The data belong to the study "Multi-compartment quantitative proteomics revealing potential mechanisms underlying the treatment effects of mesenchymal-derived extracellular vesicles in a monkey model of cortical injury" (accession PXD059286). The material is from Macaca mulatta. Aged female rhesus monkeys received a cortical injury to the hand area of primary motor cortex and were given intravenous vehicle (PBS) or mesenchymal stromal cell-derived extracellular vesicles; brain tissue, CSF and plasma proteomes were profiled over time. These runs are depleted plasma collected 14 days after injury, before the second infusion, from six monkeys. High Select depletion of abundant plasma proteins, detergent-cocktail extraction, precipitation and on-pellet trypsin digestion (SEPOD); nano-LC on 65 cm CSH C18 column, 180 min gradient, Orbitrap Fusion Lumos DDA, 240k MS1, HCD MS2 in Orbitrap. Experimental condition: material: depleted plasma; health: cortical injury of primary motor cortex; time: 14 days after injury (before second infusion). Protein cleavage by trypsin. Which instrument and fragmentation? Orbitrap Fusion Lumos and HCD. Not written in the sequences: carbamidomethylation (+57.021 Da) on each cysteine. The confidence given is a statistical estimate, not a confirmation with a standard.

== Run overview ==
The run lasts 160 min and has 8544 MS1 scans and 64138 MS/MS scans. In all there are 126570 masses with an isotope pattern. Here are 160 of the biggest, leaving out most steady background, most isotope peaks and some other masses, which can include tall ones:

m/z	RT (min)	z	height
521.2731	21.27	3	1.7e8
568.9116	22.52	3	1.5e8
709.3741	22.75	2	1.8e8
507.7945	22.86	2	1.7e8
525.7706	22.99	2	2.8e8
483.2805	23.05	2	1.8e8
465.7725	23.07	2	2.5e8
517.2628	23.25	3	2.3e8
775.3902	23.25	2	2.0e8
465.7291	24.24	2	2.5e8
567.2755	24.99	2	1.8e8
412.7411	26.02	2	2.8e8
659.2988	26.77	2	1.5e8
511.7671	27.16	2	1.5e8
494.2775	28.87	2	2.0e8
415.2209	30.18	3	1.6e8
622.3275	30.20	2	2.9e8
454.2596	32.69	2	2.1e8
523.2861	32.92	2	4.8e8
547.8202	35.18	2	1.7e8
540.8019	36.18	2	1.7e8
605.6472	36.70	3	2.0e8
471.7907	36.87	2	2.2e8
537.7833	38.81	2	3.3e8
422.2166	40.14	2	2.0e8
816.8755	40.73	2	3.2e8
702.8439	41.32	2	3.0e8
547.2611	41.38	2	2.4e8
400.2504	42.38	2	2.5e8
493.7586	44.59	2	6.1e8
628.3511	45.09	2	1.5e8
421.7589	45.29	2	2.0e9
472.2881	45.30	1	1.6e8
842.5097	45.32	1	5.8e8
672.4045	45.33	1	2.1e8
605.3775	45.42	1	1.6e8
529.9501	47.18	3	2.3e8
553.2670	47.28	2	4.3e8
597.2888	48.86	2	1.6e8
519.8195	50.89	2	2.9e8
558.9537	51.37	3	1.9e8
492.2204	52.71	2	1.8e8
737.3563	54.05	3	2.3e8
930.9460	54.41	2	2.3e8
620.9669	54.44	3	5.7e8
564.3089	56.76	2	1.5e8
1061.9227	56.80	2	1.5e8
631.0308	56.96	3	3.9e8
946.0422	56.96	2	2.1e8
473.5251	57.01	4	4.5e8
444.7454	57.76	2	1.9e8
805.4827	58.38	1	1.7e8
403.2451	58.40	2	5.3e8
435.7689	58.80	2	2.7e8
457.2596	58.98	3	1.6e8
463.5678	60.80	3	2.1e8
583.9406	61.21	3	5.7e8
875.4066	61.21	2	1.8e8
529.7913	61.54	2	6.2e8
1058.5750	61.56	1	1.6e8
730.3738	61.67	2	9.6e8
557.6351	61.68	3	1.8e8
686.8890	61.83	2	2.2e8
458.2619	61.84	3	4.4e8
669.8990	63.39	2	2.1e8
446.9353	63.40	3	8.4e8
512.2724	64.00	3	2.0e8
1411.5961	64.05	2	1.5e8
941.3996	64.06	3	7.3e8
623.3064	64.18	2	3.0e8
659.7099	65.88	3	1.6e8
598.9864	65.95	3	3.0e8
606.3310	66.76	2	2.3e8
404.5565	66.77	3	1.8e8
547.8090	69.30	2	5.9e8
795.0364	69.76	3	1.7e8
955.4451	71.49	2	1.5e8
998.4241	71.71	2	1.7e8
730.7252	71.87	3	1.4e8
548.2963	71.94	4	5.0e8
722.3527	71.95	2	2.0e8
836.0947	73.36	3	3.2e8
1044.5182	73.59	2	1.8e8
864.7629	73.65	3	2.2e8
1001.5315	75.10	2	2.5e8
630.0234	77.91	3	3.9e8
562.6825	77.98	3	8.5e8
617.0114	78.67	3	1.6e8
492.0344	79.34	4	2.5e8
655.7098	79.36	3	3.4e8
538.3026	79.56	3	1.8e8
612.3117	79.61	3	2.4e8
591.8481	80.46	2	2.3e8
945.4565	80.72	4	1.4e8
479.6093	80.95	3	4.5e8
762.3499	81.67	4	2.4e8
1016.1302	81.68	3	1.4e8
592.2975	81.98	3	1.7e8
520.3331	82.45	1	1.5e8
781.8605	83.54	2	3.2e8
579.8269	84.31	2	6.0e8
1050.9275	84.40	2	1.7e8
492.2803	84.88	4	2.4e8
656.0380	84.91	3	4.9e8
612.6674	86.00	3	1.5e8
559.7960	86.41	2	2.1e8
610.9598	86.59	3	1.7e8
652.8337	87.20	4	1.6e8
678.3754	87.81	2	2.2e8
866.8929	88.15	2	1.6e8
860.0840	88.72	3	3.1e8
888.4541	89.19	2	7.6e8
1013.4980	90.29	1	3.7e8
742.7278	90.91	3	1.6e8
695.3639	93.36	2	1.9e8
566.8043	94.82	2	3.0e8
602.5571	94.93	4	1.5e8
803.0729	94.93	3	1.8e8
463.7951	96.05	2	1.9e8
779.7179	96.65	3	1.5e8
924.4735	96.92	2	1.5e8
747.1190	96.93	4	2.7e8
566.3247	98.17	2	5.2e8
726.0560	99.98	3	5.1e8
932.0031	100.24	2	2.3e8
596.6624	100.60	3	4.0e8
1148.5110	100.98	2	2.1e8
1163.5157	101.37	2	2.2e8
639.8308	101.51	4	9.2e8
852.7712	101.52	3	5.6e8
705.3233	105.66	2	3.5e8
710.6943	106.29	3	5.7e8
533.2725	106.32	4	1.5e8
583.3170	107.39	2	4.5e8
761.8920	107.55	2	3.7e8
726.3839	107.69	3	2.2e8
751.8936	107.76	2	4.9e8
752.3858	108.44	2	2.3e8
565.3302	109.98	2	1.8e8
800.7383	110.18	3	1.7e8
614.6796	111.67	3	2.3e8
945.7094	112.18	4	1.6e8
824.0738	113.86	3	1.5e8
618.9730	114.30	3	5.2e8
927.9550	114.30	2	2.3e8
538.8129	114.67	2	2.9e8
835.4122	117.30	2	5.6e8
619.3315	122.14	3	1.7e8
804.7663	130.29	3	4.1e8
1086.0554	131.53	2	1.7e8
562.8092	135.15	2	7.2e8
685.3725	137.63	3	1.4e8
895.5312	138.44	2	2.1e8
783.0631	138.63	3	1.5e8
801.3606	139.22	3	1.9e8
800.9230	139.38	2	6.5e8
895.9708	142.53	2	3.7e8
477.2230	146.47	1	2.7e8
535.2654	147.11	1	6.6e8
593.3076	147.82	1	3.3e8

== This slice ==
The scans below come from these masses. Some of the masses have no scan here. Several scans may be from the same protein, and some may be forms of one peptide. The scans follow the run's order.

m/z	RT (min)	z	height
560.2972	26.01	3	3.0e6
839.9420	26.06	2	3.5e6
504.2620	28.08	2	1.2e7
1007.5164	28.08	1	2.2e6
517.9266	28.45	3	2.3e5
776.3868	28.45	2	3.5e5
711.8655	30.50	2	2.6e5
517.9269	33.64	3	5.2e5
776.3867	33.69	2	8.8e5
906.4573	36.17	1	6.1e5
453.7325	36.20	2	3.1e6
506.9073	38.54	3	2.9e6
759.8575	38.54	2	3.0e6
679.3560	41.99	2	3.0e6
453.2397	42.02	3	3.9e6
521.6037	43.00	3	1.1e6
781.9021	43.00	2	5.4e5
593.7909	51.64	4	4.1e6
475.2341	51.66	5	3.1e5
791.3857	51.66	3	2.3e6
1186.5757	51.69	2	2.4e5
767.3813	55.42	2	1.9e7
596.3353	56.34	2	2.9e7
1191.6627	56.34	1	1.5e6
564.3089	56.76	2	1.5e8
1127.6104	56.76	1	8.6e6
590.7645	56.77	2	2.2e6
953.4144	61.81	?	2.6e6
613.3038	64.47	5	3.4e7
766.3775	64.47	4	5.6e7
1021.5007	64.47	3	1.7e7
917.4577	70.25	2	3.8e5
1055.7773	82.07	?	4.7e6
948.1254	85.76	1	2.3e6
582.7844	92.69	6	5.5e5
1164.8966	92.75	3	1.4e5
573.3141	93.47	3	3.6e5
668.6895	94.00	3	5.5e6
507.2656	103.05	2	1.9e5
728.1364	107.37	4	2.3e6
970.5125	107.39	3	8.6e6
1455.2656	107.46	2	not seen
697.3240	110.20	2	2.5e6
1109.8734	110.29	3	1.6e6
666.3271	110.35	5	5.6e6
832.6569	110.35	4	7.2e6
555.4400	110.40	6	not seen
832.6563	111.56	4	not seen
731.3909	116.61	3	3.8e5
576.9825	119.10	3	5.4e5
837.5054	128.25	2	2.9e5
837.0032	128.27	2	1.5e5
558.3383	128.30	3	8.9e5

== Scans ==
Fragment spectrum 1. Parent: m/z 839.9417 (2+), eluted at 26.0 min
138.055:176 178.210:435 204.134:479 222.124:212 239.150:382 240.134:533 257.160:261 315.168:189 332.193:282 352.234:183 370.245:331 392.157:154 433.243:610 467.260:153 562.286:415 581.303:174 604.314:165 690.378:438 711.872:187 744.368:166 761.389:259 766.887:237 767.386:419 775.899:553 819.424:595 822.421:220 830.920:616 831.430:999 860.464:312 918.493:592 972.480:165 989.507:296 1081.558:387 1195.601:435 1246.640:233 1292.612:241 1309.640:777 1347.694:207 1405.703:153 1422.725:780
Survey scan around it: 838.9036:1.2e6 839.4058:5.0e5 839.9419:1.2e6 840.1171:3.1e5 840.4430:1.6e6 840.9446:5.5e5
Call: KQINNYVEKETQGK (0.99)
From: Alpha-1-antitrypsin (SERPINA1, F6U0C8)
Assignments: y2+ 204.134, y3+ 332.193, y4+ 433.243, y5+ 562.286, y6+ 690.378, y7+ 819.424, y8+ 918.493, y9+ 1081.558, y10+ 1195.601, y11+ 1309.640, y12+ 1422.725, y12++ 711.872, y13++ 775.899, b2+ 257.160, b3+ 370.245, b6+ 761.389, b7+ 860.464, b8+ 989.507, b10+ 1246.640, b11+ 1347.694, b13++ 766.887, y3-NH3+ 315.168, y11-NH3+ 1292.612, y12-NH3+ 1405.703, y13-NH3++ 767.386, b2-H2O+ 239.150, b2-NH3+ 240.134, b3-H2O+ 352.234, b4-NH3+ 467.260, b5-NH3+ 581.303, b6-NH3+ 744.368, b8-NH3+ 972.480, p-NH3++ 831.430, int. NNY 392.157

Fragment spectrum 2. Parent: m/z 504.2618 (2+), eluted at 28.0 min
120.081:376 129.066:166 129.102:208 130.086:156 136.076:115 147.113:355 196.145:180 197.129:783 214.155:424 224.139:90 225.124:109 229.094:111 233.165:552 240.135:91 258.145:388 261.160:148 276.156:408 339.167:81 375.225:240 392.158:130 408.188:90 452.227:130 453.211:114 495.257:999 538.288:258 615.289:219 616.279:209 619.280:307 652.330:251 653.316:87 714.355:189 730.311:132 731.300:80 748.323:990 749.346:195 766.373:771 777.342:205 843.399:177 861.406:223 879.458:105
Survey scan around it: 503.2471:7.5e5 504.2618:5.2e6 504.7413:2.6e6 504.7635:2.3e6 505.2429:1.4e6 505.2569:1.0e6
Call: QINNYVEK (0.99)
From: Alpha-1-antitrypsin (SERPINA1, F6U0C8)
Assignments: y1+ 147.113, y2+ 276.156, y3+ 375.225, y4+ 538.288, y5+ 652.330, y6+ 766.373, y7+ 879.458, b7+ 861.406, y1-H2O+ 129.102, y1-NH3+ 130.086, y2-H2O+ 258.145, y6-NH3+ 749.346, b2-H2O+ 224.139, b2-NH3+ 225.124, b3-NH3+ 339.167, b4-H2O+ 452.227, b4-NH3+ 453.211, b5-H2O+ 615.289, b5-NH3+ 616.279, b6-H2O+ 714.355, b7-H2O+ 843.399, a2+ 214.155, p-H2O++ 495.257, int. NN 229.094, int. NNY 392.158, imm. Y 136.076

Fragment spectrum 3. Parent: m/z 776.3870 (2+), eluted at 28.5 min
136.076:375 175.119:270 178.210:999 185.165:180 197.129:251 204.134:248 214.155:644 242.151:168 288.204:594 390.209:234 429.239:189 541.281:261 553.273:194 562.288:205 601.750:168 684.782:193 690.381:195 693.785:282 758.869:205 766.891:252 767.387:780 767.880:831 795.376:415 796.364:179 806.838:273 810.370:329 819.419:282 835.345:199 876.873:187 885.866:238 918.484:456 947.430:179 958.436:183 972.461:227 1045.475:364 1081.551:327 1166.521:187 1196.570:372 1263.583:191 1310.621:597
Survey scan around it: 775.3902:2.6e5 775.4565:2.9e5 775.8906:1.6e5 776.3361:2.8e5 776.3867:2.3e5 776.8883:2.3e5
Compared with scan 1, the neutral mass is about 127.11 Da lighter. Recurring here: that scan's y2+, y5+, y6+, y7+, y8+ and y9+.
Call: QINN[Deamidated]YVEKETQGK (0.90); or QIN[Deamidated]NYVEKETQGK (0.10)
From: Alpha-1-antitrypsin (SERPINA1, F6U0C8)
Assignments (best match): y2+ 204.134, y5+ 562.288, y6+ 690.381, y7+ 819.419, y8+ 918.484, y9+ 1081.551, y9++ 541.281, y10+ 1196.570, y11+ 1310.621, b2+ 242.151, b8-H2O+ 972.461, a2+ 214.155, p-H2O++ 767.387, p-NH3++ 767.880, imm. Y 136.076

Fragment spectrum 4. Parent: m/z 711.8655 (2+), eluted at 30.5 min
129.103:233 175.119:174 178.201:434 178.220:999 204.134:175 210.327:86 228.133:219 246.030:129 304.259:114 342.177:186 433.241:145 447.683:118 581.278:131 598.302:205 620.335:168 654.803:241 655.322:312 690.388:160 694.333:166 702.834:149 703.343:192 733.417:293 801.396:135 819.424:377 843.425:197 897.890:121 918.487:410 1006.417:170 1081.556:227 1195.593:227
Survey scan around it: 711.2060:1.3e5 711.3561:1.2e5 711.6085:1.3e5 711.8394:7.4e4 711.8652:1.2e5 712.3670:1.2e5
Against scan 1, this peptide measures about 256.15 Da lighter. Recurring here: that scan's y2+, y4+, y6+, y7+, y8+, y9+ and y10+.
Call: INNYVEKETQGK (0.99)
From: Alpha-1-antitrypsin (SERPINA1, F6U0C8)
Assignments: y2+ 204.134, y4+ 433.241, y6+ 690.388, y7+ 819.424, y8+ 918.487, y9+ 1081.556, y10+ 1195.593, y10++ 598.302, y11++ 655.322, b2+ 228.133, b3+ 342.177, y1-H2O+ 129.103, b7-H2O+ 843.425, p-NH3++ 703.343

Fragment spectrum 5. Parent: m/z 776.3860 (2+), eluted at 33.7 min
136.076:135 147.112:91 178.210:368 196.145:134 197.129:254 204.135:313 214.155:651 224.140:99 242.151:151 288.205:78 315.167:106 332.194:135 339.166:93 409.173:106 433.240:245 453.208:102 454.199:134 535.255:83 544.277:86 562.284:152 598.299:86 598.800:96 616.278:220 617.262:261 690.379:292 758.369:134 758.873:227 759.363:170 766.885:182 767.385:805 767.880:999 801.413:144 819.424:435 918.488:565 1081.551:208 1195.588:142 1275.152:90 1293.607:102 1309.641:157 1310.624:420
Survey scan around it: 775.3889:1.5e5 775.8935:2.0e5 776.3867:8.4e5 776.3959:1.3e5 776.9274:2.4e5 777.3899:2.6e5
The same precursor as scan 3, but 5 min later. A modification may sit on another residue here, which would move the fragments between the two sites. Shared peaks include that scan's b2+, y2+, y5+, y6+, y7+, y8+, y9+ and y11+.
Call: QIN[Deamidated]NYVEKETQGK (0.98)
From: Alpha-1-antitrypsin (SERPINA1, F6U0C8)
Assignments: y1+ 147.112, y2+ 204.135, y3+ 332.194, y4+ 433.240, y5+ 562.284, y6+ 690.379, y7+ 819.424, y8+ 918.488, y9+ 1081.551, y10+ 1195.588, y10++ 598.299, y11+ 1310.624, b2+ 242.151, y3-NH3+ 315.167, y5-H2O+ 544.277, y7-H2O+ 801.413, y11-NH3+ 1293.607, b2-H2O+ 224.140, b3-H2O+ 339.166, b4-H2O+ 453.208, b4-NH3+ 454.199, b5-H2O+ 616.278, b5-NH3+ 617.262, a2+ 214.155, p-H2O++ 767.385, p-NH3++ 767.880, imm. Y 136.076, y10++ isotope 598.800

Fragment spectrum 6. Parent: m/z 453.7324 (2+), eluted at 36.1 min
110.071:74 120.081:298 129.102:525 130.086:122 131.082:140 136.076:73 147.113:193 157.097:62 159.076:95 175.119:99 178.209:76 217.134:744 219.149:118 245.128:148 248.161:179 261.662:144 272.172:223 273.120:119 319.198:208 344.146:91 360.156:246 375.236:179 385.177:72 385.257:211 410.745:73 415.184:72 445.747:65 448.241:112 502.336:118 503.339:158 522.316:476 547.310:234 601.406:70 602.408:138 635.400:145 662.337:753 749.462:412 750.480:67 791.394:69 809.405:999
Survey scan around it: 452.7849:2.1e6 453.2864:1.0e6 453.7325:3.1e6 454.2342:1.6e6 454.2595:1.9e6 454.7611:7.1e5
Call: PFDVEATK (0.99)
From: Alpha-1-antitrypsin (SERPINA1, F6U0C8)
Assignments: y1+ 147.113, y2+ 248.161, y3+ 319.198, y4+ 448.241, y5+ 547.310, y6+ 662.337, y7+ 809.405, b2+ 245.128, b3+ 360.156, y1-H2O+ 129.102, y1-NH3+ 130.086, y7-H2O+ 791.394, a2+ 217.134, int. DVE 344.146, int. DVEA 415.184, imm. F 120.081

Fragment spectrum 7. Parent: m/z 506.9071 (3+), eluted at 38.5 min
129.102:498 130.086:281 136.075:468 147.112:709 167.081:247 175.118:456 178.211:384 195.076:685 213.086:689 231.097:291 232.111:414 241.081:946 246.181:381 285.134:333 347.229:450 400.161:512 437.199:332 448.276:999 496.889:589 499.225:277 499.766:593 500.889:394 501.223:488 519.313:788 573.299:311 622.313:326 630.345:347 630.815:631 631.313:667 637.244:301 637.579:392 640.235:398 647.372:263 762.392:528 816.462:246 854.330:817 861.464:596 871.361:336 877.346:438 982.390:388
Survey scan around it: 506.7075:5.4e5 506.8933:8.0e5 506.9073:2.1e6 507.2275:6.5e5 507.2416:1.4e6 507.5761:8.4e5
Call: EEDFHVDQATTVK (0.99)
From: Alpha-1-antitrypsin (SERPINA1, F6U0C8)
Assignments: y1+ 147.112, y2+ 246.181, y3+ 347.229, y4+ 448.276, y5+ 519.313, y6+ 647.372, y7+ 762.392, y8+ 861.464, y9++ 499.766, y10++ 573.299, y11++ 630.815, y1-H2O+ 129.102, y1-NH3+ 130.086, y6-NH3+ 630.345, b2-H2O+ 241.081, b5-H2O+ 640.235, b7-H2O+ 854.330, b8-H2O+ 982.390, a2+ 231.097, int. FH 285.134, int. DFH 400.161, y11++ isotope 631.313

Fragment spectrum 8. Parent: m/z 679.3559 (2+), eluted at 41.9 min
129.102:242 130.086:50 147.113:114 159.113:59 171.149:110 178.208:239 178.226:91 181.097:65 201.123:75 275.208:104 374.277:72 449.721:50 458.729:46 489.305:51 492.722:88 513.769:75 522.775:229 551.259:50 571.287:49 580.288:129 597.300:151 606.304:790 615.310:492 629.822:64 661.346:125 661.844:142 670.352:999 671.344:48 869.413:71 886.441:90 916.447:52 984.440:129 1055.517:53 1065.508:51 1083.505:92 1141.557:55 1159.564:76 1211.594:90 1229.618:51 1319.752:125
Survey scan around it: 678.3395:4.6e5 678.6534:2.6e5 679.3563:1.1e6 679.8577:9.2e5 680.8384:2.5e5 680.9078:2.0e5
Call: VVDKFLEDVKK, carrying a calcium ion in place of two protons (+37.947 Da) at an undetermined site (0.90)
From: Alpha-1-antitrypsin (SERPINA1, F6U0C8)
Assignments: y1+ 147.113, y2+ 275.208, y3+ 374.277, y4+ 489.305, y7+ 916.447, y7++ 458.729, y8++ 522.775, y9+ 1159.564, y9++ 580.288, y10++ 629.822, b7+ 869.413, b8+ 984.440, b8++ 492.722, b9+ 1083.505, b10+ 1211.594, b10++ 606.304, y1-H2O+ 129.102, y1-NH3+ 130.086, y7-H2O++ 449.721, y8-H2O++ 513.769, y9-H2O+ 1141.557, y9-H2O++ 571.287, b10-H2O++ 597.300, a2+ 171.149, a9+ 1055.517, p-H2O++ 670.352

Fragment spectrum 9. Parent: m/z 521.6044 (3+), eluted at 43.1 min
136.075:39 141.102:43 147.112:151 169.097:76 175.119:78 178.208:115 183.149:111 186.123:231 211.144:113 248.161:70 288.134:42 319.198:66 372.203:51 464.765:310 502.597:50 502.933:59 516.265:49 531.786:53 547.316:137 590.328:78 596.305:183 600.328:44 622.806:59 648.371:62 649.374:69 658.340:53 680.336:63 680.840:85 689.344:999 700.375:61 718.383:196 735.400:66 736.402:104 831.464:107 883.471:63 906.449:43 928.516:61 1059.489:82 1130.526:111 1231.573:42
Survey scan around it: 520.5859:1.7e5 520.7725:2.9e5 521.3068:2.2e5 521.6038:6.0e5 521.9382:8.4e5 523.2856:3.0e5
Against scan 6, the neutral mass is about 656.34 Da heavier. Recurring here: that scan's y1+, y2+, y3+ and y5+.
Call: GKWERPFDVEATK (0.99)
From: Alpha-1-antitrypsin (SERPINA1, F6U0C8)
Assignments: y1+ 147.112, y2+ 248.161, y3+ 319.198, y5+ 547.316, y8+ 906.449, y9++ 531.786, y10++ 596.305, y11++ 689.344, y12+++ 502.597, b2+ 186.123, b3+ 372.203, b10++ 622.806, y11-H2O++ 680.336, y11-NH3++ 680.840, b2-NH3+ 169.097, b7-H2O+ 883.471, int. KWER 600.328, y12+++ isotope 502.933

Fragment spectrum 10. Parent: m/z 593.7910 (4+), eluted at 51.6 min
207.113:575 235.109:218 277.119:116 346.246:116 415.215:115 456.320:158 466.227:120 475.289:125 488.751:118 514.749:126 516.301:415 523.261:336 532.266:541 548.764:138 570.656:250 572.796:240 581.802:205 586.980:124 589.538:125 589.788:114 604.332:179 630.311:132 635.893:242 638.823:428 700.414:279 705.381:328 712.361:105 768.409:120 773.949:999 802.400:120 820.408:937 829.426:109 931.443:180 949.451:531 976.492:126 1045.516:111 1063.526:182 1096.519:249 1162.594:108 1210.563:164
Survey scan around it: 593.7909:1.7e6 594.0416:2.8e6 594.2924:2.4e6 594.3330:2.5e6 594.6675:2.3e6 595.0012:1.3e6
Call: KLYHSEAFSVNFEDTEEAKK (0.99)
From: Alpha-1-antitrypsin (SERPINA1, F6U0C8)
Assignments: y3+ 346.246, y4+ 475.289, y5+ 604.332, y6+ 705.381, y7+ 820.408, y8+ 949.451, y9+ 1096.519, y9++ 548.764, y10+ 1210.563, y12+++ 466.227, b7+ 829.426, b7++ 415.215, b8+ 976.492, b8++ 488.751, b9+ 1063.526, b9++ 532.266, b10+ 1162.594, b10++ 581.802, b11++ 638.823, b12++ 712.361, y7-H2O+ 802.400, y8-H2O+ 931.443, b9-H2O+ 1045.516, b9-H2O++ 523.261, b10-H2O++ 572.796, b11-NH3++ 630.311, p-NH3++++ 589.538, int. FS-CO 207.113, int. FS 235.109, int. FE 277.119, p-NH3++++ isotope 589.788

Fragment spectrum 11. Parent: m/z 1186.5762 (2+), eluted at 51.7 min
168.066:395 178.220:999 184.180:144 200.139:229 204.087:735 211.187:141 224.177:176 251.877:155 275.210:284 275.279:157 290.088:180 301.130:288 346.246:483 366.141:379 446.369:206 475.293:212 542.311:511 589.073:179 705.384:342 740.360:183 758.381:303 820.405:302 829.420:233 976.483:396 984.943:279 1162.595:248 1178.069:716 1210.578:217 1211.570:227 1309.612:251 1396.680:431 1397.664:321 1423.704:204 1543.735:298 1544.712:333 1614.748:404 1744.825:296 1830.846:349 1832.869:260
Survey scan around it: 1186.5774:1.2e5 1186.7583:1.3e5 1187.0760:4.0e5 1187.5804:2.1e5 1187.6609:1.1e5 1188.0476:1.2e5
Same neutral mass as scan 10, in a different charge state and at about the same time. Recurring here: that scan's b7+, b8+, b10+, y3+, y4+, y6+, y7+ and y10+.
Call: KLYHSEAFSVNFEDTEEAKK (0.99)
From: Alpha-1-antitrypsin (SERPINA1, F6U0C8)
Assignments: y2+ 275.210, y3+ 346.246, y4+ 475.293, y6+ 705.384, y7+ 820.405, y10+ 1210.578, y11+ 1309.612, y12+ 1396.680, y13+ 1543.735, y14+ 1614.748, y16+ 1830.846, b4+ 542.311, b6+ 758.381, b7+ 829.420, b8+ 976.483, b10+ 1162.595, b12+ 1423.704, b2-H2O+ 224.177, b6-H2O+ 740.360, p-NH3++ 1178.069, int. AK 200.139, int. YH 301.130

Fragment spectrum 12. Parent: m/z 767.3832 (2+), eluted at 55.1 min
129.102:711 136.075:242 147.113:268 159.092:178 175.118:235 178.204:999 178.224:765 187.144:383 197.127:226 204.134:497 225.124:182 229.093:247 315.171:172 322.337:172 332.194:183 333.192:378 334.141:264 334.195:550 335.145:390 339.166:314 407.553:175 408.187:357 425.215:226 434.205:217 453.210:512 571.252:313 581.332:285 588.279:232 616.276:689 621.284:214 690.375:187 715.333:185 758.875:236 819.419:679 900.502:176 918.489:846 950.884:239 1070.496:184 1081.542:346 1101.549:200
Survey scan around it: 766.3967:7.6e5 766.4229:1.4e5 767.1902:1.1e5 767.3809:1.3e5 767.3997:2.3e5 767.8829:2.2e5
Against scan 5, this peptide measures about 18.01 Da lighter. The peaks in common include that scan's y1+, y2+, y3+, y6+, y7+, y8+ and y9+.
Call: [Gln->pyro-Glu]-QINNYVEKETQGK (0.99)
From: Alpha-1-antitrypsin (SERPINA1, F6U0C8)
Assignments: y1+ 147.113, y2+ 204.134, y3+ 332.194, y6+ 690.375, y7+ 819.419, y8+ 918.489, y9+ 1081.542, b2+ 225.124, b3+ 339.166, b4+ 453.210, b5+ 616.276, b6+ 715.333, y1-H2O+ 129.102, y3-NH3+ 315.171, a2+ 197.127, a4+ 425.215, a5+ 588.279, p-NH3++ 758.875, int. NN 229.093, imm. Y 136.075

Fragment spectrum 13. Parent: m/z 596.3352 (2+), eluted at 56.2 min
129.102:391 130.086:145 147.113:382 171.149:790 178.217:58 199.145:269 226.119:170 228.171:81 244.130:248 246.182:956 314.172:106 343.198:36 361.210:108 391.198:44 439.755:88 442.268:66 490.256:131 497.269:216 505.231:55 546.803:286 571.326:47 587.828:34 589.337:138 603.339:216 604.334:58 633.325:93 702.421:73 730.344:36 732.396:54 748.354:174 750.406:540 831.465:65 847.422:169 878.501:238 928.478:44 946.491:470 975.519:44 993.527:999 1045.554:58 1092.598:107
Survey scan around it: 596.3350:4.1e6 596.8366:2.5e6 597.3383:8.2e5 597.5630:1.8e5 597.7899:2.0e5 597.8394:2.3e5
Relative to scan 8, the neutral mass is about 166.04 Da lighter. Shared peaks include that scan's y1+. Moved by the same mass, divided by the ion's charge: that scan's b10+ to 1045.554 (b9+ here), y7+ to 750.406 (y6+ here), y8++ to 439.755 (y7++ here), y9+ to 993.527 (y8+ here), y9++ to 497.269 (y8++ here).
Call: VVDKFLEDVK (0.99)
From: Alpha-1-antitrypsin (SERPINA1, F6U0C8)
Assignments: y1+ 147.113, y2+ 246.182, y3+ 361.210, y4+ 490.256, y5+ 603.339, y6+ 750.406, y7+ 878.501, y7++ 439.755, y8+ 993.527, y8++ 497.269, y9+ 1092.598, y9++ 546.803, b2+ 199.145, b3+ 314.172, b4+ 442.268, b5+ 589.337, b6+ 702.421, b7+ 831.465, b8+ 946.491, b9+ 1045.554, y1-H2O+ 129.102, y1-NH3+ 130.086, y2-H2O+ 228.171, y3-H2O+ 343.198, y6-H2O+ 732.396, y8-H2O+ 975.519, b5-H2O+ 571.326, b8-H2O+ 928.478, a2+ 171.149, p-NH3++ 587.828, int. DK 244.130, int. DKF 391.198, int. FLED 505.231

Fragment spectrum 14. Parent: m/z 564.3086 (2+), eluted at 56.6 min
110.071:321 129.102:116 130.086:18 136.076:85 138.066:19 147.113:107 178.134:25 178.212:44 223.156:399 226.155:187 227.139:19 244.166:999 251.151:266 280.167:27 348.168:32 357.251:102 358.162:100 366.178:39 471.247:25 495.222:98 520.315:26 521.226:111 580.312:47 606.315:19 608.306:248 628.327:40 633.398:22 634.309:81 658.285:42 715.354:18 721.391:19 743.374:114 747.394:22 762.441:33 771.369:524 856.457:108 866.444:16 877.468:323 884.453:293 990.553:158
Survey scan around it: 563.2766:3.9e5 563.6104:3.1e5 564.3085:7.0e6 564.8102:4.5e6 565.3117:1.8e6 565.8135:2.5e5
Call: HIDELYLPK (0.99)
From: Serpin family A member 3 (SERPINA3, F6SL92)
Assignments: y1+ 147.113, y2+ 244.166, y3+ 357.251, y4+ 520.315, y5+ 633.398, y6+ 762.441, y7+ 877.468, y8+ 990.553, b2+ 251.151, b3+ 366.178, b4+ 495.222, b5+ 608.306, b6+ 771.369, b7+ 884.453, y1-H2O+ 129.102, y1-NH3+ 130.086, y2-H2O+ 226.155, y2-NH3+ 227.139, b3-H2O+ 348.168, b7-H2O+ 866.444, a2+ 223.156, a5+ 580.312, a6+ 743.374, a7+ 856.457, int. IDE 358.162, int. IDEL 471.247, int. DELY 521.226, imm. H 110.071, imm. Y 136.076

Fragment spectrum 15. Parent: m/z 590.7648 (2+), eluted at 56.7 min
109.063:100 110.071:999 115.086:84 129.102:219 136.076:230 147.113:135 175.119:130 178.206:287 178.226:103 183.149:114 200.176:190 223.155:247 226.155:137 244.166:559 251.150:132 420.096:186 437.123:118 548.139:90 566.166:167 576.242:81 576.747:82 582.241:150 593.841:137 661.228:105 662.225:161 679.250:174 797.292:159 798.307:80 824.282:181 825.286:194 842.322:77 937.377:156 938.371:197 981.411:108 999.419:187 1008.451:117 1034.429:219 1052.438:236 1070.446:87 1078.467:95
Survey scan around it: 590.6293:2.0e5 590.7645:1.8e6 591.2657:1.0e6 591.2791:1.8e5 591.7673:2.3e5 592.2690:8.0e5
Relative to scan 14, the neutral mass is about 52.91 Da heavier. Recurring here: scan 14's b2+, y1+ and y2+. Moved by the same mass: scan 14's b4+ to 548.139, b5+ to 661.228, b6+ to 824.282, b7+ to 937.377.
Call: HIDELYLPK with an iron(III) ion in place of three protons (+52.911 Da); the site is not settled (0.90)
From: Serpin family A member 3 (SERPINA3, F6SL92)
Assignments: y1+ 147.113, y2+ 244.166, b2+ 251.150, b4+ 548.139, b5+ 661.228, b6+ 824.282, b7+ 937.377, b8+ 1034.429, y1-H2O+ 129.102, y2-H2O+ 226.155, a2+ 223.155, p-NH3++ 582.241, imm. H 110.071, imm. Y 136.076

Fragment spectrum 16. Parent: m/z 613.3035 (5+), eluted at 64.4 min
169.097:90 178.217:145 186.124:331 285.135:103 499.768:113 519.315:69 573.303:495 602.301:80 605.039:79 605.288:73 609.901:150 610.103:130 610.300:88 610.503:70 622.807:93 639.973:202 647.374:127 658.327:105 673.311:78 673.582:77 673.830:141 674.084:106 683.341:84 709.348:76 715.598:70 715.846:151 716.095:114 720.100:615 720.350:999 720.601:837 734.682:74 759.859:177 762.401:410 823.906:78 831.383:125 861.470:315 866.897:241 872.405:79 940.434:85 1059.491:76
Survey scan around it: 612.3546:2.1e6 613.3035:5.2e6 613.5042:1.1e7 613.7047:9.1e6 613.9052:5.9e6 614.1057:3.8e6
Against scan 7, the neutral mass is about 1543.78 Da heavier. Shared peaks include scan 7's y5+, y6+, y7+, y8+, y9++ and y10++.
Call: GKWERPFDVEATKEEDFHVDQATTVK (0.90)
From: Alpha-1-antitrypsin (SERPINA1, F6U0C8)
Assignments: y5+ 519.315, y6+ 647.374, y7+ 762.401, y8+ 861.470, y9++ 499.768, y10++ 573.303, y13++ 759.859, y14++ 823.906, b2+ 186.124, b10++ 622.807, b11++ 658.327, b16+++ 639.973, b18+++ 734.682, b22+++ 872.405, b2-NH3+ 169.097, p-NH3^5 609.901, p-NH3^5 isotope 610.103, p-NH3^5 2nd isotope 610.300, p-NH3^5 3rd isotope 610.503

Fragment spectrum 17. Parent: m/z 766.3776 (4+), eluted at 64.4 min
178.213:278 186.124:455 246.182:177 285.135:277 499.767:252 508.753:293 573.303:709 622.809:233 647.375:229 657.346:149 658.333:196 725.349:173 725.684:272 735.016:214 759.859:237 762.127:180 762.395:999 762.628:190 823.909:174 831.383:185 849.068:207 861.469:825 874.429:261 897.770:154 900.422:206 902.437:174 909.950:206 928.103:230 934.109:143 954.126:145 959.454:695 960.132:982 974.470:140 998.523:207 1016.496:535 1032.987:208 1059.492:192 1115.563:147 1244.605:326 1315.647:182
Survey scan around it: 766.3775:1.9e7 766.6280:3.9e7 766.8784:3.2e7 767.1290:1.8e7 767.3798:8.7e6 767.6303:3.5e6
The same neutral mass as scan 16, in a different charge state and at about the same time. The peaks in common include that scan's b10++, y6+, y7+, y8+, y9++, y10++, y13++ and y14++.
Call: GKWERPFDVEATKEEDFHVDQATTVK (0.99)
From: Alpha-1-antitrypsin (SERPINA1, F6U0C8)
Assignments: y2+ 246.182, y6+ 647.375, y7+ 762.395, y8+ 861.469, y9+ 998.523, y9++ 499.767, y10++ 573.303, y13++ 759.859, y14++ 823.909, y15++ 874.429, y16++ 909.950, y17++ 974.470, y23+++ 897.770, b2+ 186.124, b5+ 657.346, b8+ 1016.496, b8++ 508.753, b9+ 1115.563, b10+ 1244.605, b10++ 622.809, b11+ 1315.647, b16++ 959.454, b17++ 1032.987, p-NH3++++ 762.127, int. FH 285.135

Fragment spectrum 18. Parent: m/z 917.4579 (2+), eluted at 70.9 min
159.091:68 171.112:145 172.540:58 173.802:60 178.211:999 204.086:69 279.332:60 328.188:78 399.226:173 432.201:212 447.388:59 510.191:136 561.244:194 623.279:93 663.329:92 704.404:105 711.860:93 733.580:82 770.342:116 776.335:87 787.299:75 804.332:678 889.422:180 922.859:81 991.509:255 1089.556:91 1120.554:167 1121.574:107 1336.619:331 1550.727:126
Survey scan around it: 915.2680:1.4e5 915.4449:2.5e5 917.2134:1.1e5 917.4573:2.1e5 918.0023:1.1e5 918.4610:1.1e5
Call: AVLDVSEEGTEASAATGVK (0.90)
From: Serpin family A member 3 (SERPINA3, F6SL92)
Assignments: y8+ 704.404, y11+ 991.509, y12+ 1120.554, y14+ 1336.619, y16+ 1550.727, b2+ 171.112, b4+ 399.226, int. VLD 328.188

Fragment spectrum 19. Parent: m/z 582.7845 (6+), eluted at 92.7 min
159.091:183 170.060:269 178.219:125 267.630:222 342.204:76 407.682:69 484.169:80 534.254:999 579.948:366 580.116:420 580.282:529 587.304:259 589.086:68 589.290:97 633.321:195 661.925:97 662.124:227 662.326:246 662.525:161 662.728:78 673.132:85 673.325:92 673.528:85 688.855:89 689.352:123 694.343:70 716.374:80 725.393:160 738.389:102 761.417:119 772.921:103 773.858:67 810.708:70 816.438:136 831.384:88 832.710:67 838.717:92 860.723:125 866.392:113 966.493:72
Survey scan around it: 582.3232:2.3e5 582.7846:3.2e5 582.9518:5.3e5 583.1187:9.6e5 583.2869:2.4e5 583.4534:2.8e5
Call: WERPFDVEATKEEDFHVDQATTVKVPMMR (0.90)
From: Alpha-1-antitrypsin (SERPINA1, F6U0C8)
Assignments: y4+ 534.254, y4++ 267.630, y5+ 633.321, y6+ 761.417, y12++ 688.855, y13++ 738.389, y15+++ 587.304, b6+ 831.384, b20+++ 810.708, b6-NH3++ 407.682, p-NH3^6 579.948, imm. W 159.091, p-NH3^6 isotope 580.116, p-NH3^6 2nd isotope 580.282, y12++ isotope 689.352

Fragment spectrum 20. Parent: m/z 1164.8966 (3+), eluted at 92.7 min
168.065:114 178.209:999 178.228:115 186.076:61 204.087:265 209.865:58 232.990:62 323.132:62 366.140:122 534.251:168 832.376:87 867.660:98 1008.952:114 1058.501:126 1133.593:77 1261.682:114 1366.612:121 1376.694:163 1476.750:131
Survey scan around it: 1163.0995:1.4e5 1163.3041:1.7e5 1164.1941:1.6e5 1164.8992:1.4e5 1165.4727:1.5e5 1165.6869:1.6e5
Call: WERPFDVEATKEEDFHVDQATTVKVPMMR via the M+1 peak (0.60); or anything else (0.40)
From: Alpha-1-antitrypsin (SERPINA1, F6U0C8), if the peptide is right
Assignments: y4+ 534.251, y11+ 1261.682, y12+ 1376.694, b16++ 1008.952, b17++ 1058.501

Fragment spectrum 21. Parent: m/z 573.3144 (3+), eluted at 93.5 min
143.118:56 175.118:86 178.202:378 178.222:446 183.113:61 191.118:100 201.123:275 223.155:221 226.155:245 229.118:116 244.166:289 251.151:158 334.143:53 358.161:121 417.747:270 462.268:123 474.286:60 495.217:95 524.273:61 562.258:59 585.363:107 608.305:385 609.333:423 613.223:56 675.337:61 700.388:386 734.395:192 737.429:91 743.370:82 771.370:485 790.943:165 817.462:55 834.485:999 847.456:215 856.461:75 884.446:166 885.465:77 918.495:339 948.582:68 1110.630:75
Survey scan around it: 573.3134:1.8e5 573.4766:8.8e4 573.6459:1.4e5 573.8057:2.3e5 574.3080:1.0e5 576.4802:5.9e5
Compared with scan 14, the neutral mass is about 590.32 Da heavier. Shared peaks include that scan's b2+, b4+, b5+, b6+ and b7+. Moved by the same mass: that scan's y1+ to 737.429 (y6+ here), y2+ to 834.485 (y7+ here), y4+ to 1110.630 (y9+ here).
Call: HIDELYLPKFSLSR (0.99)
From: Serpin family A member 3 (SERPINA3, F6SL92)
Assignments: y1+ 175.118, y4+ 462.268, y5+ 609.333, y6+ 737.429, y7+ 834.485, y7++ 417.747, y8++ 474.286, y9+ 1110.630, y12++ 734.395, y13++ 790.943, b2+ 251.151, b4+ 495.217, b5+ 608.305, b6+ 771.370, b7+ 884.446, y7-NH3+ 817.462, a2+ 223.155, a6+ 743.370, a7+ 856.461, int. SL-H2O 183.113, int. SL 201.123, int. PK 226.155, int. IDE 358.161
Probable co-eluting peptide: EVAFDVEIPK [z=2] - b2+ 229.118, y2+ 244.166, y5+ 585.363, y6+ 700.388, y7+ 847.456, y8+ 918.495

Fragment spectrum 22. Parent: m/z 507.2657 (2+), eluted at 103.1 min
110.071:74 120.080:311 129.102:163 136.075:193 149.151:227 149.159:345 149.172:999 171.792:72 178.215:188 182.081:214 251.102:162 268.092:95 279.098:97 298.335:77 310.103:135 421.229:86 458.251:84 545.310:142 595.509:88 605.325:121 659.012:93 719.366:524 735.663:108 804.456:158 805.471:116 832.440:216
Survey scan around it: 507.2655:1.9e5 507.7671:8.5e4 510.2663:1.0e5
Call: RLGMFNIY (0.95)
From: Alpha-1-antitrypsin (SERPINA1, F6U0C8)
Assignments: y1+ 182.081, b4+ 458.251, b5+ 605.325, b6+ 719.366, b7+ 832.440, a7+ 804.456, imm. F 120.080, imm. Y 136.075

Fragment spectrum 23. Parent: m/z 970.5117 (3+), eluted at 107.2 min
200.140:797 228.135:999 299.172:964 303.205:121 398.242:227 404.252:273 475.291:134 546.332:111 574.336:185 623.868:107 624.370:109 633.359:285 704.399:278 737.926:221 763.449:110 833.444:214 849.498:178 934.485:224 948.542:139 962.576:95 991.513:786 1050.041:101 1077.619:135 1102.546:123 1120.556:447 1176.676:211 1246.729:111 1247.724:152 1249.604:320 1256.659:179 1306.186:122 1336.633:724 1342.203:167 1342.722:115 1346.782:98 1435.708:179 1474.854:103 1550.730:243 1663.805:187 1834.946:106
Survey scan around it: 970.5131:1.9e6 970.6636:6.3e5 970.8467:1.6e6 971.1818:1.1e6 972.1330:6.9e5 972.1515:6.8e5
Relative to scan 18, this peptide measures about 1075.61 Da heavier. The peaks in common include scan 18's y8+, y11+, y12+, y14+ and y16+. Moved by the same mass: scan 18's b2+ to 1246.729 (b12+ here), b4+ to 1474.854 (b14+ here).
Call: NLAVSQVVHKAVLDVSEEGTEASAATGVK (0.99)
From: Serpin family A member 3 (SERPINA3, F6SL92)
Assignments: y3+ 303.205, y4+ 404.252, y5+ 475.291, y6+ 546.332, y7+ 633.359, y8+ 704.399, y9+ 833.444, y10+ 934.485, y11+ 991.513, y12+ 1120.556, y13+ 1249.604, y14+ 1336.633, y15+ 1435.708, y16+ 1550.730, y17+ 1663.805, y21++ 1050.041, y25++ 1256.659, y26++ 1306.186, b2+ 228.135, b3+ 299.172, b4+ 398.242, b9+ 948.542, b11++ 574.336, b12+ 1246.729, b12++ 623.868, b14+ 1474.854, b14++ 737.926, y12-H2O+ 1102.546, a2+ 200.140, b12++ isotope 624.370, b12+ isotope 1247.724

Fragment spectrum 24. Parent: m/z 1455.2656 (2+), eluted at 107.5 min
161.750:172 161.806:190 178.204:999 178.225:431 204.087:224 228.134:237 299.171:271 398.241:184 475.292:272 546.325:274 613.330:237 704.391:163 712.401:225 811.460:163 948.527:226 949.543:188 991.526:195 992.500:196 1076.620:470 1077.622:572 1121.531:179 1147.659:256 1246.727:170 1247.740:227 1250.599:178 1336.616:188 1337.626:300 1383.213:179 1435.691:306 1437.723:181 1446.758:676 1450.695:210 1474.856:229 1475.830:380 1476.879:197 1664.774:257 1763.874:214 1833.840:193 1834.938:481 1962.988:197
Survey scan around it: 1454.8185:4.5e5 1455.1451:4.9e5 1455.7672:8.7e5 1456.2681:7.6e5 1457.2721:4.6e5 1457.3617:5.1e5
Same neutral mass as scan 23, in a different charge state and at about the same time. Recurring here: that scan's b9+, b12+, b14+, y5+, y6+, y8+, y14+ and y15+.
Call: NLAVSQVVHKAVLDVSEEGTEASAATGVK (0.99)
From: Serpin family A member 3 (SERPINA3, F6SL92)
Assignments: y5+ 475.292, y6+ 546.325, y8+ 704.391, y14+ 1336.616, y15+ 1435.691, b2+ 228.134, b3+ 299.171, b4+ 398.241, b6+ 613.330, b7+ 712.401, b8+ 811.460, b9+ 948.527, b10+ 1076.620, b11+ 1147.659, b12+ 1246.727, b14+ 1474.856, p-NH3++ 1446.758, b10+ isotope 1077.622, b12+ isotope 1247.740, y14+ isotope 1337.626

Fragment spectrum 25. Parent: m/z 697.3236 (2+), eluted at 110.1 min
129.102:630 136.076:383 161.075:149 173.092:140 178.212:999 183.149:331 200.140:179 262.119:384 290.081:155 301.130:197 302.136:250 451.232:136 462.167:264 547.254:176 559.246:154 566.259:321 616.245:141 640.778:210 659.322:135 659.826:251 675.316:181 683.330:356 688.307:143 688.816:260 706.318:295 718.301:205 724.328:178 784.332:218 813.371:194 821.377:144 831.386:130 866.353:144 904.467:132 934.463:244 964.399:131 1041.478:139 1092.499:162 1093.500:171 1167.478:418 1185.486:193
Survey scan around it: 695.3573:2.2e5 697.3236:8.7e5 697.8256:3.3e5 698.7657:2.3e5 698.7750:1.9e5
Call: LGMFNIYHCE[Dehydrated]K (0.30); or anything else (0.70)
From: Alpha-1-antitrypsin (SERPINA1, F6U0C8), if the peptide is right
Assignments: y5+ 718.301, y6+ 831.386, y8+ 1092.499, y10++ 640.778, y1-H2O+ 129.102, y6-H2O+ 813.371, b6-NH3+ 659.322, p-H2O++ 688.307, p-NH3++ 688.816, imm. Y 136.076, y8+ isotope 1093.500

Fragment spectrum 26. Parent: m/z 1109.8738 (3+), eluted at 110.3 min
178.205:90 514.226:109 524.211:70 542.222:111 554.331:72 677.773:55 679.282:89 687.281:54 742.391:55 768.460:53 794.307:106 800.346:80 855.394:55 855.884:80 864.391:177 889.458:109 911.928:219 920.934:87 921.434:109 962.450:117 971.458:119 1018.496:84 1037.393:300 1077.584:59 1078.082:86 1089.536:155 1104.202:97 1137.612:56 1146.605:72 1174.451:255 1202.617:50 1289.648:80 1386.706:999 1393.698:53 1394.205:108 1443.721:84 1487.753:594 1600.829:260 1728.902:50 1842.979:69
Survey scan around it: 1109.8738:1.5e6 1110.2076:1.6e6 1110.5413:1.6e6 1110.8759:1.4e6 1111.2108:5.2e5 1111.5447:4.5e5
Call: TDTSHHDQDHPTLNKITPSLAEFGFSLYR (0.99)
From: Alpha-1-antitrypsin (SERPINA1, F6U0C8)
Assignments: y6+ 742.391, y7+ 889.458, y8+ 1018.496, y9+ 1089.536, y10+ 1202.617, y11+ 1289.648, y12+ 1386.706, y13+ 1487.753, y14+ 1600.829, y16+ 1842.979, y19++ 1077.584, y24++ 1393.698, b5+ 542.222, b6+ 679.282, b7+ 794.307, b9+ 1037.393, b10+ 1174.451, b14++ 800.346, b15++ 864.391, b16++ 920.934, b17++ 971.458, b5-H2O+ 524.211, b12-H2O++ 677.773, b15-H2O++ 855.394, b15-NH3++ 855.884, b16-H2O++ 911.928, b17-H2O++ 962.450, a5+ 514.226, p-NH3+++ 1104.202, int. PTLNK 554.331, b16++ isotope 921.434, y19++ isotope 1078.082, y24++ isotope 1394.205

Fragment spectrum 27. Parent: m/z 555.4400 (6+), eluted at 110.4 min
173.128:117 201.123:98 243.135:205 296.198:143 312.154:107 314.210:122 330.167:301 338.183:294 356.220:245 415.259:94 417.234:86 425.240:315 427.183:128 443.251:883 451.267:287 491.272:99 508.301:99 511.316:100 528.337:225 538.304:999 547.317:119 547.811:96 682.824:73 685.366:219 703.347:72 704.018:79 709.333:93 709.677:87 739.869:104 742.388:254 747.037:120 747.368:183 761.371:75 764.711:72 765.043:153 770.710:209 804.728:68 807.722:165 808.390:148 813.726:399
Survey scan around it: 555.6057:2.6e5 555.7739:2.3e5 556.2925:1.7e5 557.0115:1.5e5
Call: TDTSHHDQDHPTLNKITPSLAEFGFSLYR (0.90)
From: Alpha-1-antitrypsin (SERPINA1, F6U0C8)
Assignments: y2+ 338.183, y3+ 451.267, y4+ 538.304, y5+ 685.366, y6+ 742.388, b19+++ 709.333, b20+++ 747.037, b21+++ 770.710, b22+++ 813.726, b20+++ isotope 747.368

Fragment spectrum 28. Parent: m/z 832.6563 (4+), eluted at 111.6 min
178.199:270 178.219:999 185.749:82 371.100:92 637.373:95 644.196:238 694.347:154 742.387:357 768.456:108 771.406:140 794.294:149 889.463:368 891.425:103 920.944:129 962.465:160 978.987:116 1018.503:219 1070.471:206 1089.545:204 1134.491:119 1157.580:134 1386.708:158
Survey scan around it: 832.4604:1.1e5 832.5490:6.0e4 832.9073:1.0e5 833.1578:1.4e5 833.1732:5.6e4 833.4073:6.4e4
The same neutral mass as scan 26, in a different charge state. The peaks in common include that scan's b7+, b16++, y6+, y7+, y8+, y9+ and y12+.
Call: TDTSHHDQDHPTLNKITPSLAEFGFSLYR (0.90)
From: Alpha-1-antitrypsin (SERPINA1, F6U0C8)
Assignments: y6+ 742.387, y7+ 889.463, y8+ 1018.503, y9+ 1089.545, y12+ 1386.708, b7+ 794.294, b16++ 920.944, b17-H2O++ 962.465

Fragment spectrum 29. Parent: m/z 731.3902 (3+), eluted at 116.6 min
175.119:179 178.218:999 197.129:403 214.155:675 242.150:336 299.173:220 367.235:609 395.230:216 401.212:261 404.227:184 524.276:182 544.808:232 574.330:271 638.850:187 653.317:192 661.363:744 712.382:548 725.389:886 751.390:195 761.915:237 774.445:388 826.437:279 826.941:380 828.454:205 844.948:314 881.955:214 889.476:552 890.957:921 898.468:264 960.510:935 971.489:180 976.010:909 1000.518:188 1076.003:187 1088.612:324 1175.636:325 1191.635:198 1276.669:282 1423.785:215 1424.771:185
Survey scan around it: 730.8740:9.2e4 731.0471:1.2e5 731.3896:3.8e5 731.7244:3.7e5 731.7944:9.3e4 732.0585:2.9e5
Call: QLGIEEVFTSKADLSGITGAR (0.99)
From: Serpin family A member 3 (SERPINA3, F6SL92)
Assignments: y1+ 175.119, y4+ 404.227, y6+ 574.330, y7+ 661.363, y8+ 774.445, y9+ 889.476, y10+ 960.510, y11+ 1088.612, y11++ 544.808, y12+ 1175.636, y13++ 638.850, y14++ 712.382, y15++ 761.915, y16++ 826.437, y17++ 890.957, y19++ 976.010, b2+ 242.150, b3+ 299.173, y17-H2O++ 881.955, b4-NH3+ 395.230, b5-NH3+ 524.276, b6-NH3+ 653.317, b7-H2O+ 751.390, b8-H2O+ 898.468, a2+ 214.155, p-H2O+++ 725.389, y16++ isotope 826.941

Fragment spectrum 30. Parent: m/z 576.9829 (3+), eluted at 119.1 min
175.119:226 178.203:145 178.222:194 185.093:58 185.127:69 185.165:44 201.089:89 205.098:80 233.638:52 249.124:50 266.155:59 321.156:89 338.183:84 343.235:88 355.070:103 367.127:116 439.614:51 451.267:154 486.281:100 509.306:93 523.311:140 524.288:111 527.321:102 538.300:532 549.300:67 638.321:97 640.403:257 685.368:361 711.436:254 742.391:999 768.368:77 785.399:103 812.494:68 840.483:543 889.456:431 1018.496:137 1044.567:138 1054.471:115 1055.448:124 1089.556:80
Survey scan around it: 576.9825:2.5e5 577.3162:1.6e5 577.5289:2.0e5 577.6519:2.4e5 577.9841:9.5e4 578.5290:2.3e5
Compared with scan 28, the neutral mass is about 1598.67 Da lighter. Shared peaks include scan 28's y6+, y7+ and y8+.
Call: KITPSLAEFGFSLYR (0.99)
From: Alpha-1-antitrypsin (SERPINA1, F6U0C8)
Assignments: y1+ 175.119, y2+ 338.183, y3+ 451.267, y4+ 538.300, y5+ 685.368, y6+ 742.391, y7+ 889.456, y8+ 1018.496, b3+ 343.235, b5+ 527.321, b6+ 640.403, b7+ 711.436, b8+ 840.483, b10+ 1044.567, y2-NH3+ 321.156, b5-H2O+ 509.306, a8+ 812.494, int. PS 185.093, int. LA 185.127, int. AE 201.089, int. FG 205.098

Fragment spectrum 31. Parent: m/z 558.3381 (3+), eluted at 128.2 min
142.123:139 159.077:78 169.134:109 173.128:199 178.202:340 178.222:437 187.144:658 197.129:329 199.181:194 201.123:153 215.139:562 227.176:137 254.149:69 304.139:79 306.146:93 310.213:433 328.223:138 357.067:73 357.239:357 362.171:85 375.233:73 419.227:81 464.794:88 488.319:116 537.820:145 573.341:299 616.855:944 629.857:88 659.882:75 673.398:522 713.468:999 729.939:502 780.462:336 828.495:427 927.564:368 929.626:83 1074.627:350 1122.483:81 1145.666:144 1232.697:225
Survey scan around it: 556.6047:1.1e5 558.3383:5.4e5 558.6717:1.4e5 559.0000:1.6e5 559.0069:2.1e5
Call: ITLLSAFVDPKITVR (0.99)
From: Serpin family A member 3 (SERPINA3, F6SL92)
Assignments: y3+ 375.233, y4+ 488.319, y6+ 713.468, y6++ 357.239, y7+ 828.495, y8+ 927.564, y9+ 1074.627, y9++ 537.820, y10+ 1145.666, y10++ 573.341, y11+ 1232.697, y11++ 616.855, y12++ 673.398, y13++ 729.939, y14++ 780.462, b2+ 215.139, b3+ 328.223, b2-H2O+ 197.129, b3-H2O+ 310.213, a2+ 187.144, int. SA 159.077, int. LS-CO 173.128, int. LL-CO 199.181, int. LS 201.123, int. LL 227.176, int. SAF 306.146, int. FVD 362.171, int. LSAF 419.227

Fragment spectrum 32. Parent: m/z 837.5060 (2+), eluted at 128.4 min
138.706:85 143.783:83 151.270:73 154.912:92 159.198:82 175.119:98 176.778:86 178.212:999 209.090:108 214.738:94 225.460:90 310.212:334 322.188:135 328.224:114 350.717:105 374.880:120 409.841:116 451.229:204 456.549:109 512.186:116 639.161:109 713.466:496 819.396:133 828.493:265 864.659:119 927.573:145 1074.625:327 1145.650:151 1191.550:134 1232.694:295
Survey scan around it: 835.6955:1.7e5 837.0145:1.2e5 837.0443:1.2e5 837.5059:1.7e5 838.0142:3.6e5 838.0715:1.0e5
Call: ITLLSAFVDPKITVR via the M+1 peak (0.99)
From: Serpin family A member 3 (SERPINA3, F6SL92)
Assignments: y1+ 175.119, y6+ 713.466, y7+ 828.493, y8+ 927.573, y9+ 1074.625, y10+ 1145.650, y11+ 1232.694, b3+ 328.224, b3-H2O+ 310.212

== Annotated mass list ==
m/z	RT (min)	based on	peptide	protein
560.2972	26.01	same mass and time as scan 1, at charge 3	KQINNYVEKETQGK	SERPINA1
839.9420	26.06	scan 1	KQINNYVEKETQGK	SERPINA1
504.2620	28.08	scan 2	QINNYVEK	SERPINA1
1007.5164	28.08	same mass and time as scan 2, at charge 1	QINNYVEK	SERPINA1
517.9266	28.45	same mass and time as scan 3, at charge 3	QINN[Deamidated]YVEKETQGK (site uncertain)	SERPINA1
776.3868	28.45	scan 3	QINN[Deamidated]YVEKETQGK (site uncertain)	SERPINA1
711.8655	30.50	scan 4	INNYVEKETQGK	SERPINA1
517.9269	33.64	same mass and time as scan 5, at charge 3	QIN[Deamidated]NYVEKETQGK	SERPINA1
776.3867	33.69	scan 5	QIN[Deamidated]NYVEKETQGK	SERPINA1
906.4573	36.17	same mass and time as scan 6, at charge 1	PFDVEATK	SERPINA1
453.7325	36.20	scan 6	PFDVEATK	SERPINA1
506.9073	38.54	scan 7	EEDFHVDQATTVK	SERPINA1
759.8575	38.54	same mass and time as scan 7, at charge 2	EEDFHVDQATTVK	SERPINA1
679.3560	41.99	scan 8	VVDKFLEDVKK and a calcium ion in place of two protons (+37.947 Da), position not fixed by the fragments	SERPINA1
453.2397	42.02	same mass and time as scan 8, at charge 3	VVDKFLEDVKK and a calcium ion in place of two protons (+37.947 Da), position not fixed by the fragments	SERPINA1
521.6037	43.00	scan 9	GKWERPFDVEATK	SERPINA1
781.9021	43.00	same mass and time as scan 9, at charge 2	GKWERPFDVEATK	SERPINA1
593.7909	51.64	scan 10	KLYHSEAFSVNFEDTEEAKK	SERPINA1
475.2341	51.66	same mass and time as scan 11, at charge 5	KLYHSEAFSVNFEDTEEAKK	SERPINA1
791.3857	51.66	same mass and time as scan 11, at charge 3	KLYHSEAFSVNFEDTEEAKK	SERPINA1
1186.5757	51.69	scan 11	KLYHSEAFSVNFEDTEEAKK	SERPINA1
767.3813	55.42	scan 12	[Gln->pyro-Glu]-QINNYVEKETQGK	SERPINA1
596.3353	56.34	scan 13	VVDKFLEDVK	SERPINA1
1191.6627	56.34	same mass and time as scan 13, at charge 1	VVDKFLEDVK	SERPINA1
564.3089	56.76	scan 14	HIDELYLPK	SERPINA3
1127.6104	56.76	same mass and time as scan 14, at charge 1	HIDELYLPK	SERPINA3
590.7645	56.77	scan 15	HIDELYLPK plus an iron(III) ion in place of three protons (+52.911 Da), site not determined	SERPINA3
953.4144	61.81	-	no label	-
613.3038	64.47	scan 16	GKWERPFDVEATKEEDFHVDQATTVK	SERPINA1
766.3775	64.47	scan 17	GKWERPFDVEATKEEDFHVDQATTVK	SERPINA1
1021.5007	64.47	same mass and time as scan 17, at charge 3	GKWERPFDVEATKEEDFHVDQATTVK	SERPINA1
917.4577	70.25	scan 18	AVLDVSEEGTEASAATGVK	SERPINA3
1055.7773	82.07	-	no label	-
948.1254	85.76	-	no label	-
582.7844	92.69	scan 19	WERPFDVEATKEEDFHVDQATTVKVPMMR	SERPINA1
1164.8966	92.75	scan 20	WERPFDVEATKEEDFHVDQATTVKVPMMR via the M+1 peak (uncertain)	SERPINA1, if the peptide is right
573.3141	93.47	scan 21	HIDELYLPKFSLSR	SERPINA3
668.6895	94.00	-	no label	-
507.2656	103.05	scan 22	RLGMFNIY	SERPINA1
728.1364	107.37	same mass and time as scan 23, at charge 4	NLAVSQVVHKAVLDVSEEGTEASAATGVK	SERPINA3
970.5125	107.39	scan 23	NLAVSQVVHKAVLDVSEEGTEASAATGVK	SERPINA3
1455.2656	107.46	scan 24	NLAVSQVVHKAVLDVSEEGTEASAATGVK	SERPINA3
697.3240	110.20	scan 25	LGMFNIYHCE[Dehydrated]K (only a guess)	SERPINA1, if the peptide is right
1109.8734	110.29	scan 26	TDTSHHDQDHPTLNKITPSLAEFGFSLYR	SERPINA1
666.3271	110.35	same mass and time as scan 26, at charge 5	TDTSHHDQDHPTLNKITPSLAEFGFSLYR	SERPINA1
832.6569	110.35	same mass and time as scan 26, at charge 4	TDTSHHDQDHPTLNKITPSLAEFGFSLYR	SERPINA1
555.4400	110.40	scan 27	TDTSHHDQDHPTLNKITPSLAEFGFSLYR	SERPINA1
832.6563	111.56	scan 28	TDTSHHDQDHPTLNKITPSLAEFGFSLYR	SERPINA1
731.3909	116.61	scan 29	QLGIEEVFTSKADLSGITGAR	SERPINA3
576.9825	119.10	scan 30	KITPSLAEFGFSLYR	SERPINA1
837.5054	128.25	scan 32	ITLLSAFVDPKITVR via the M+1 peak	SERPINA3
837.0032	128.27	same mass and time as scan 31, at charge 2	ITLLSAFVDPKITVR	SERPINA3
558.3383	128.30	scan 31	ITLLSAFVDPKITVR	SERPINA3

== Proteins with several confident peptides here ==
- Scans 1, 2, 3, 4, 5, 6, 7, 8, 9, 10, 11, 12, 13, 16, 17, 19, 22, 26, 27, 28 and 30: 15 peptides of Alpha-1-antitrypsin (SERPINA1, F6U0C8). These scans cover residues 75-103, 190-232 and 256-294 of its 458 residues. Scans 20 and 25 may belong here too.
- Scans 14, 15, 18, 21, 23, 24, 29, 31 and 32: 6 peptides of Serpin family A member 3 (SERPINA3, F6SL92). These scans cover residues 307-320 and 330-394 of its 423 residues.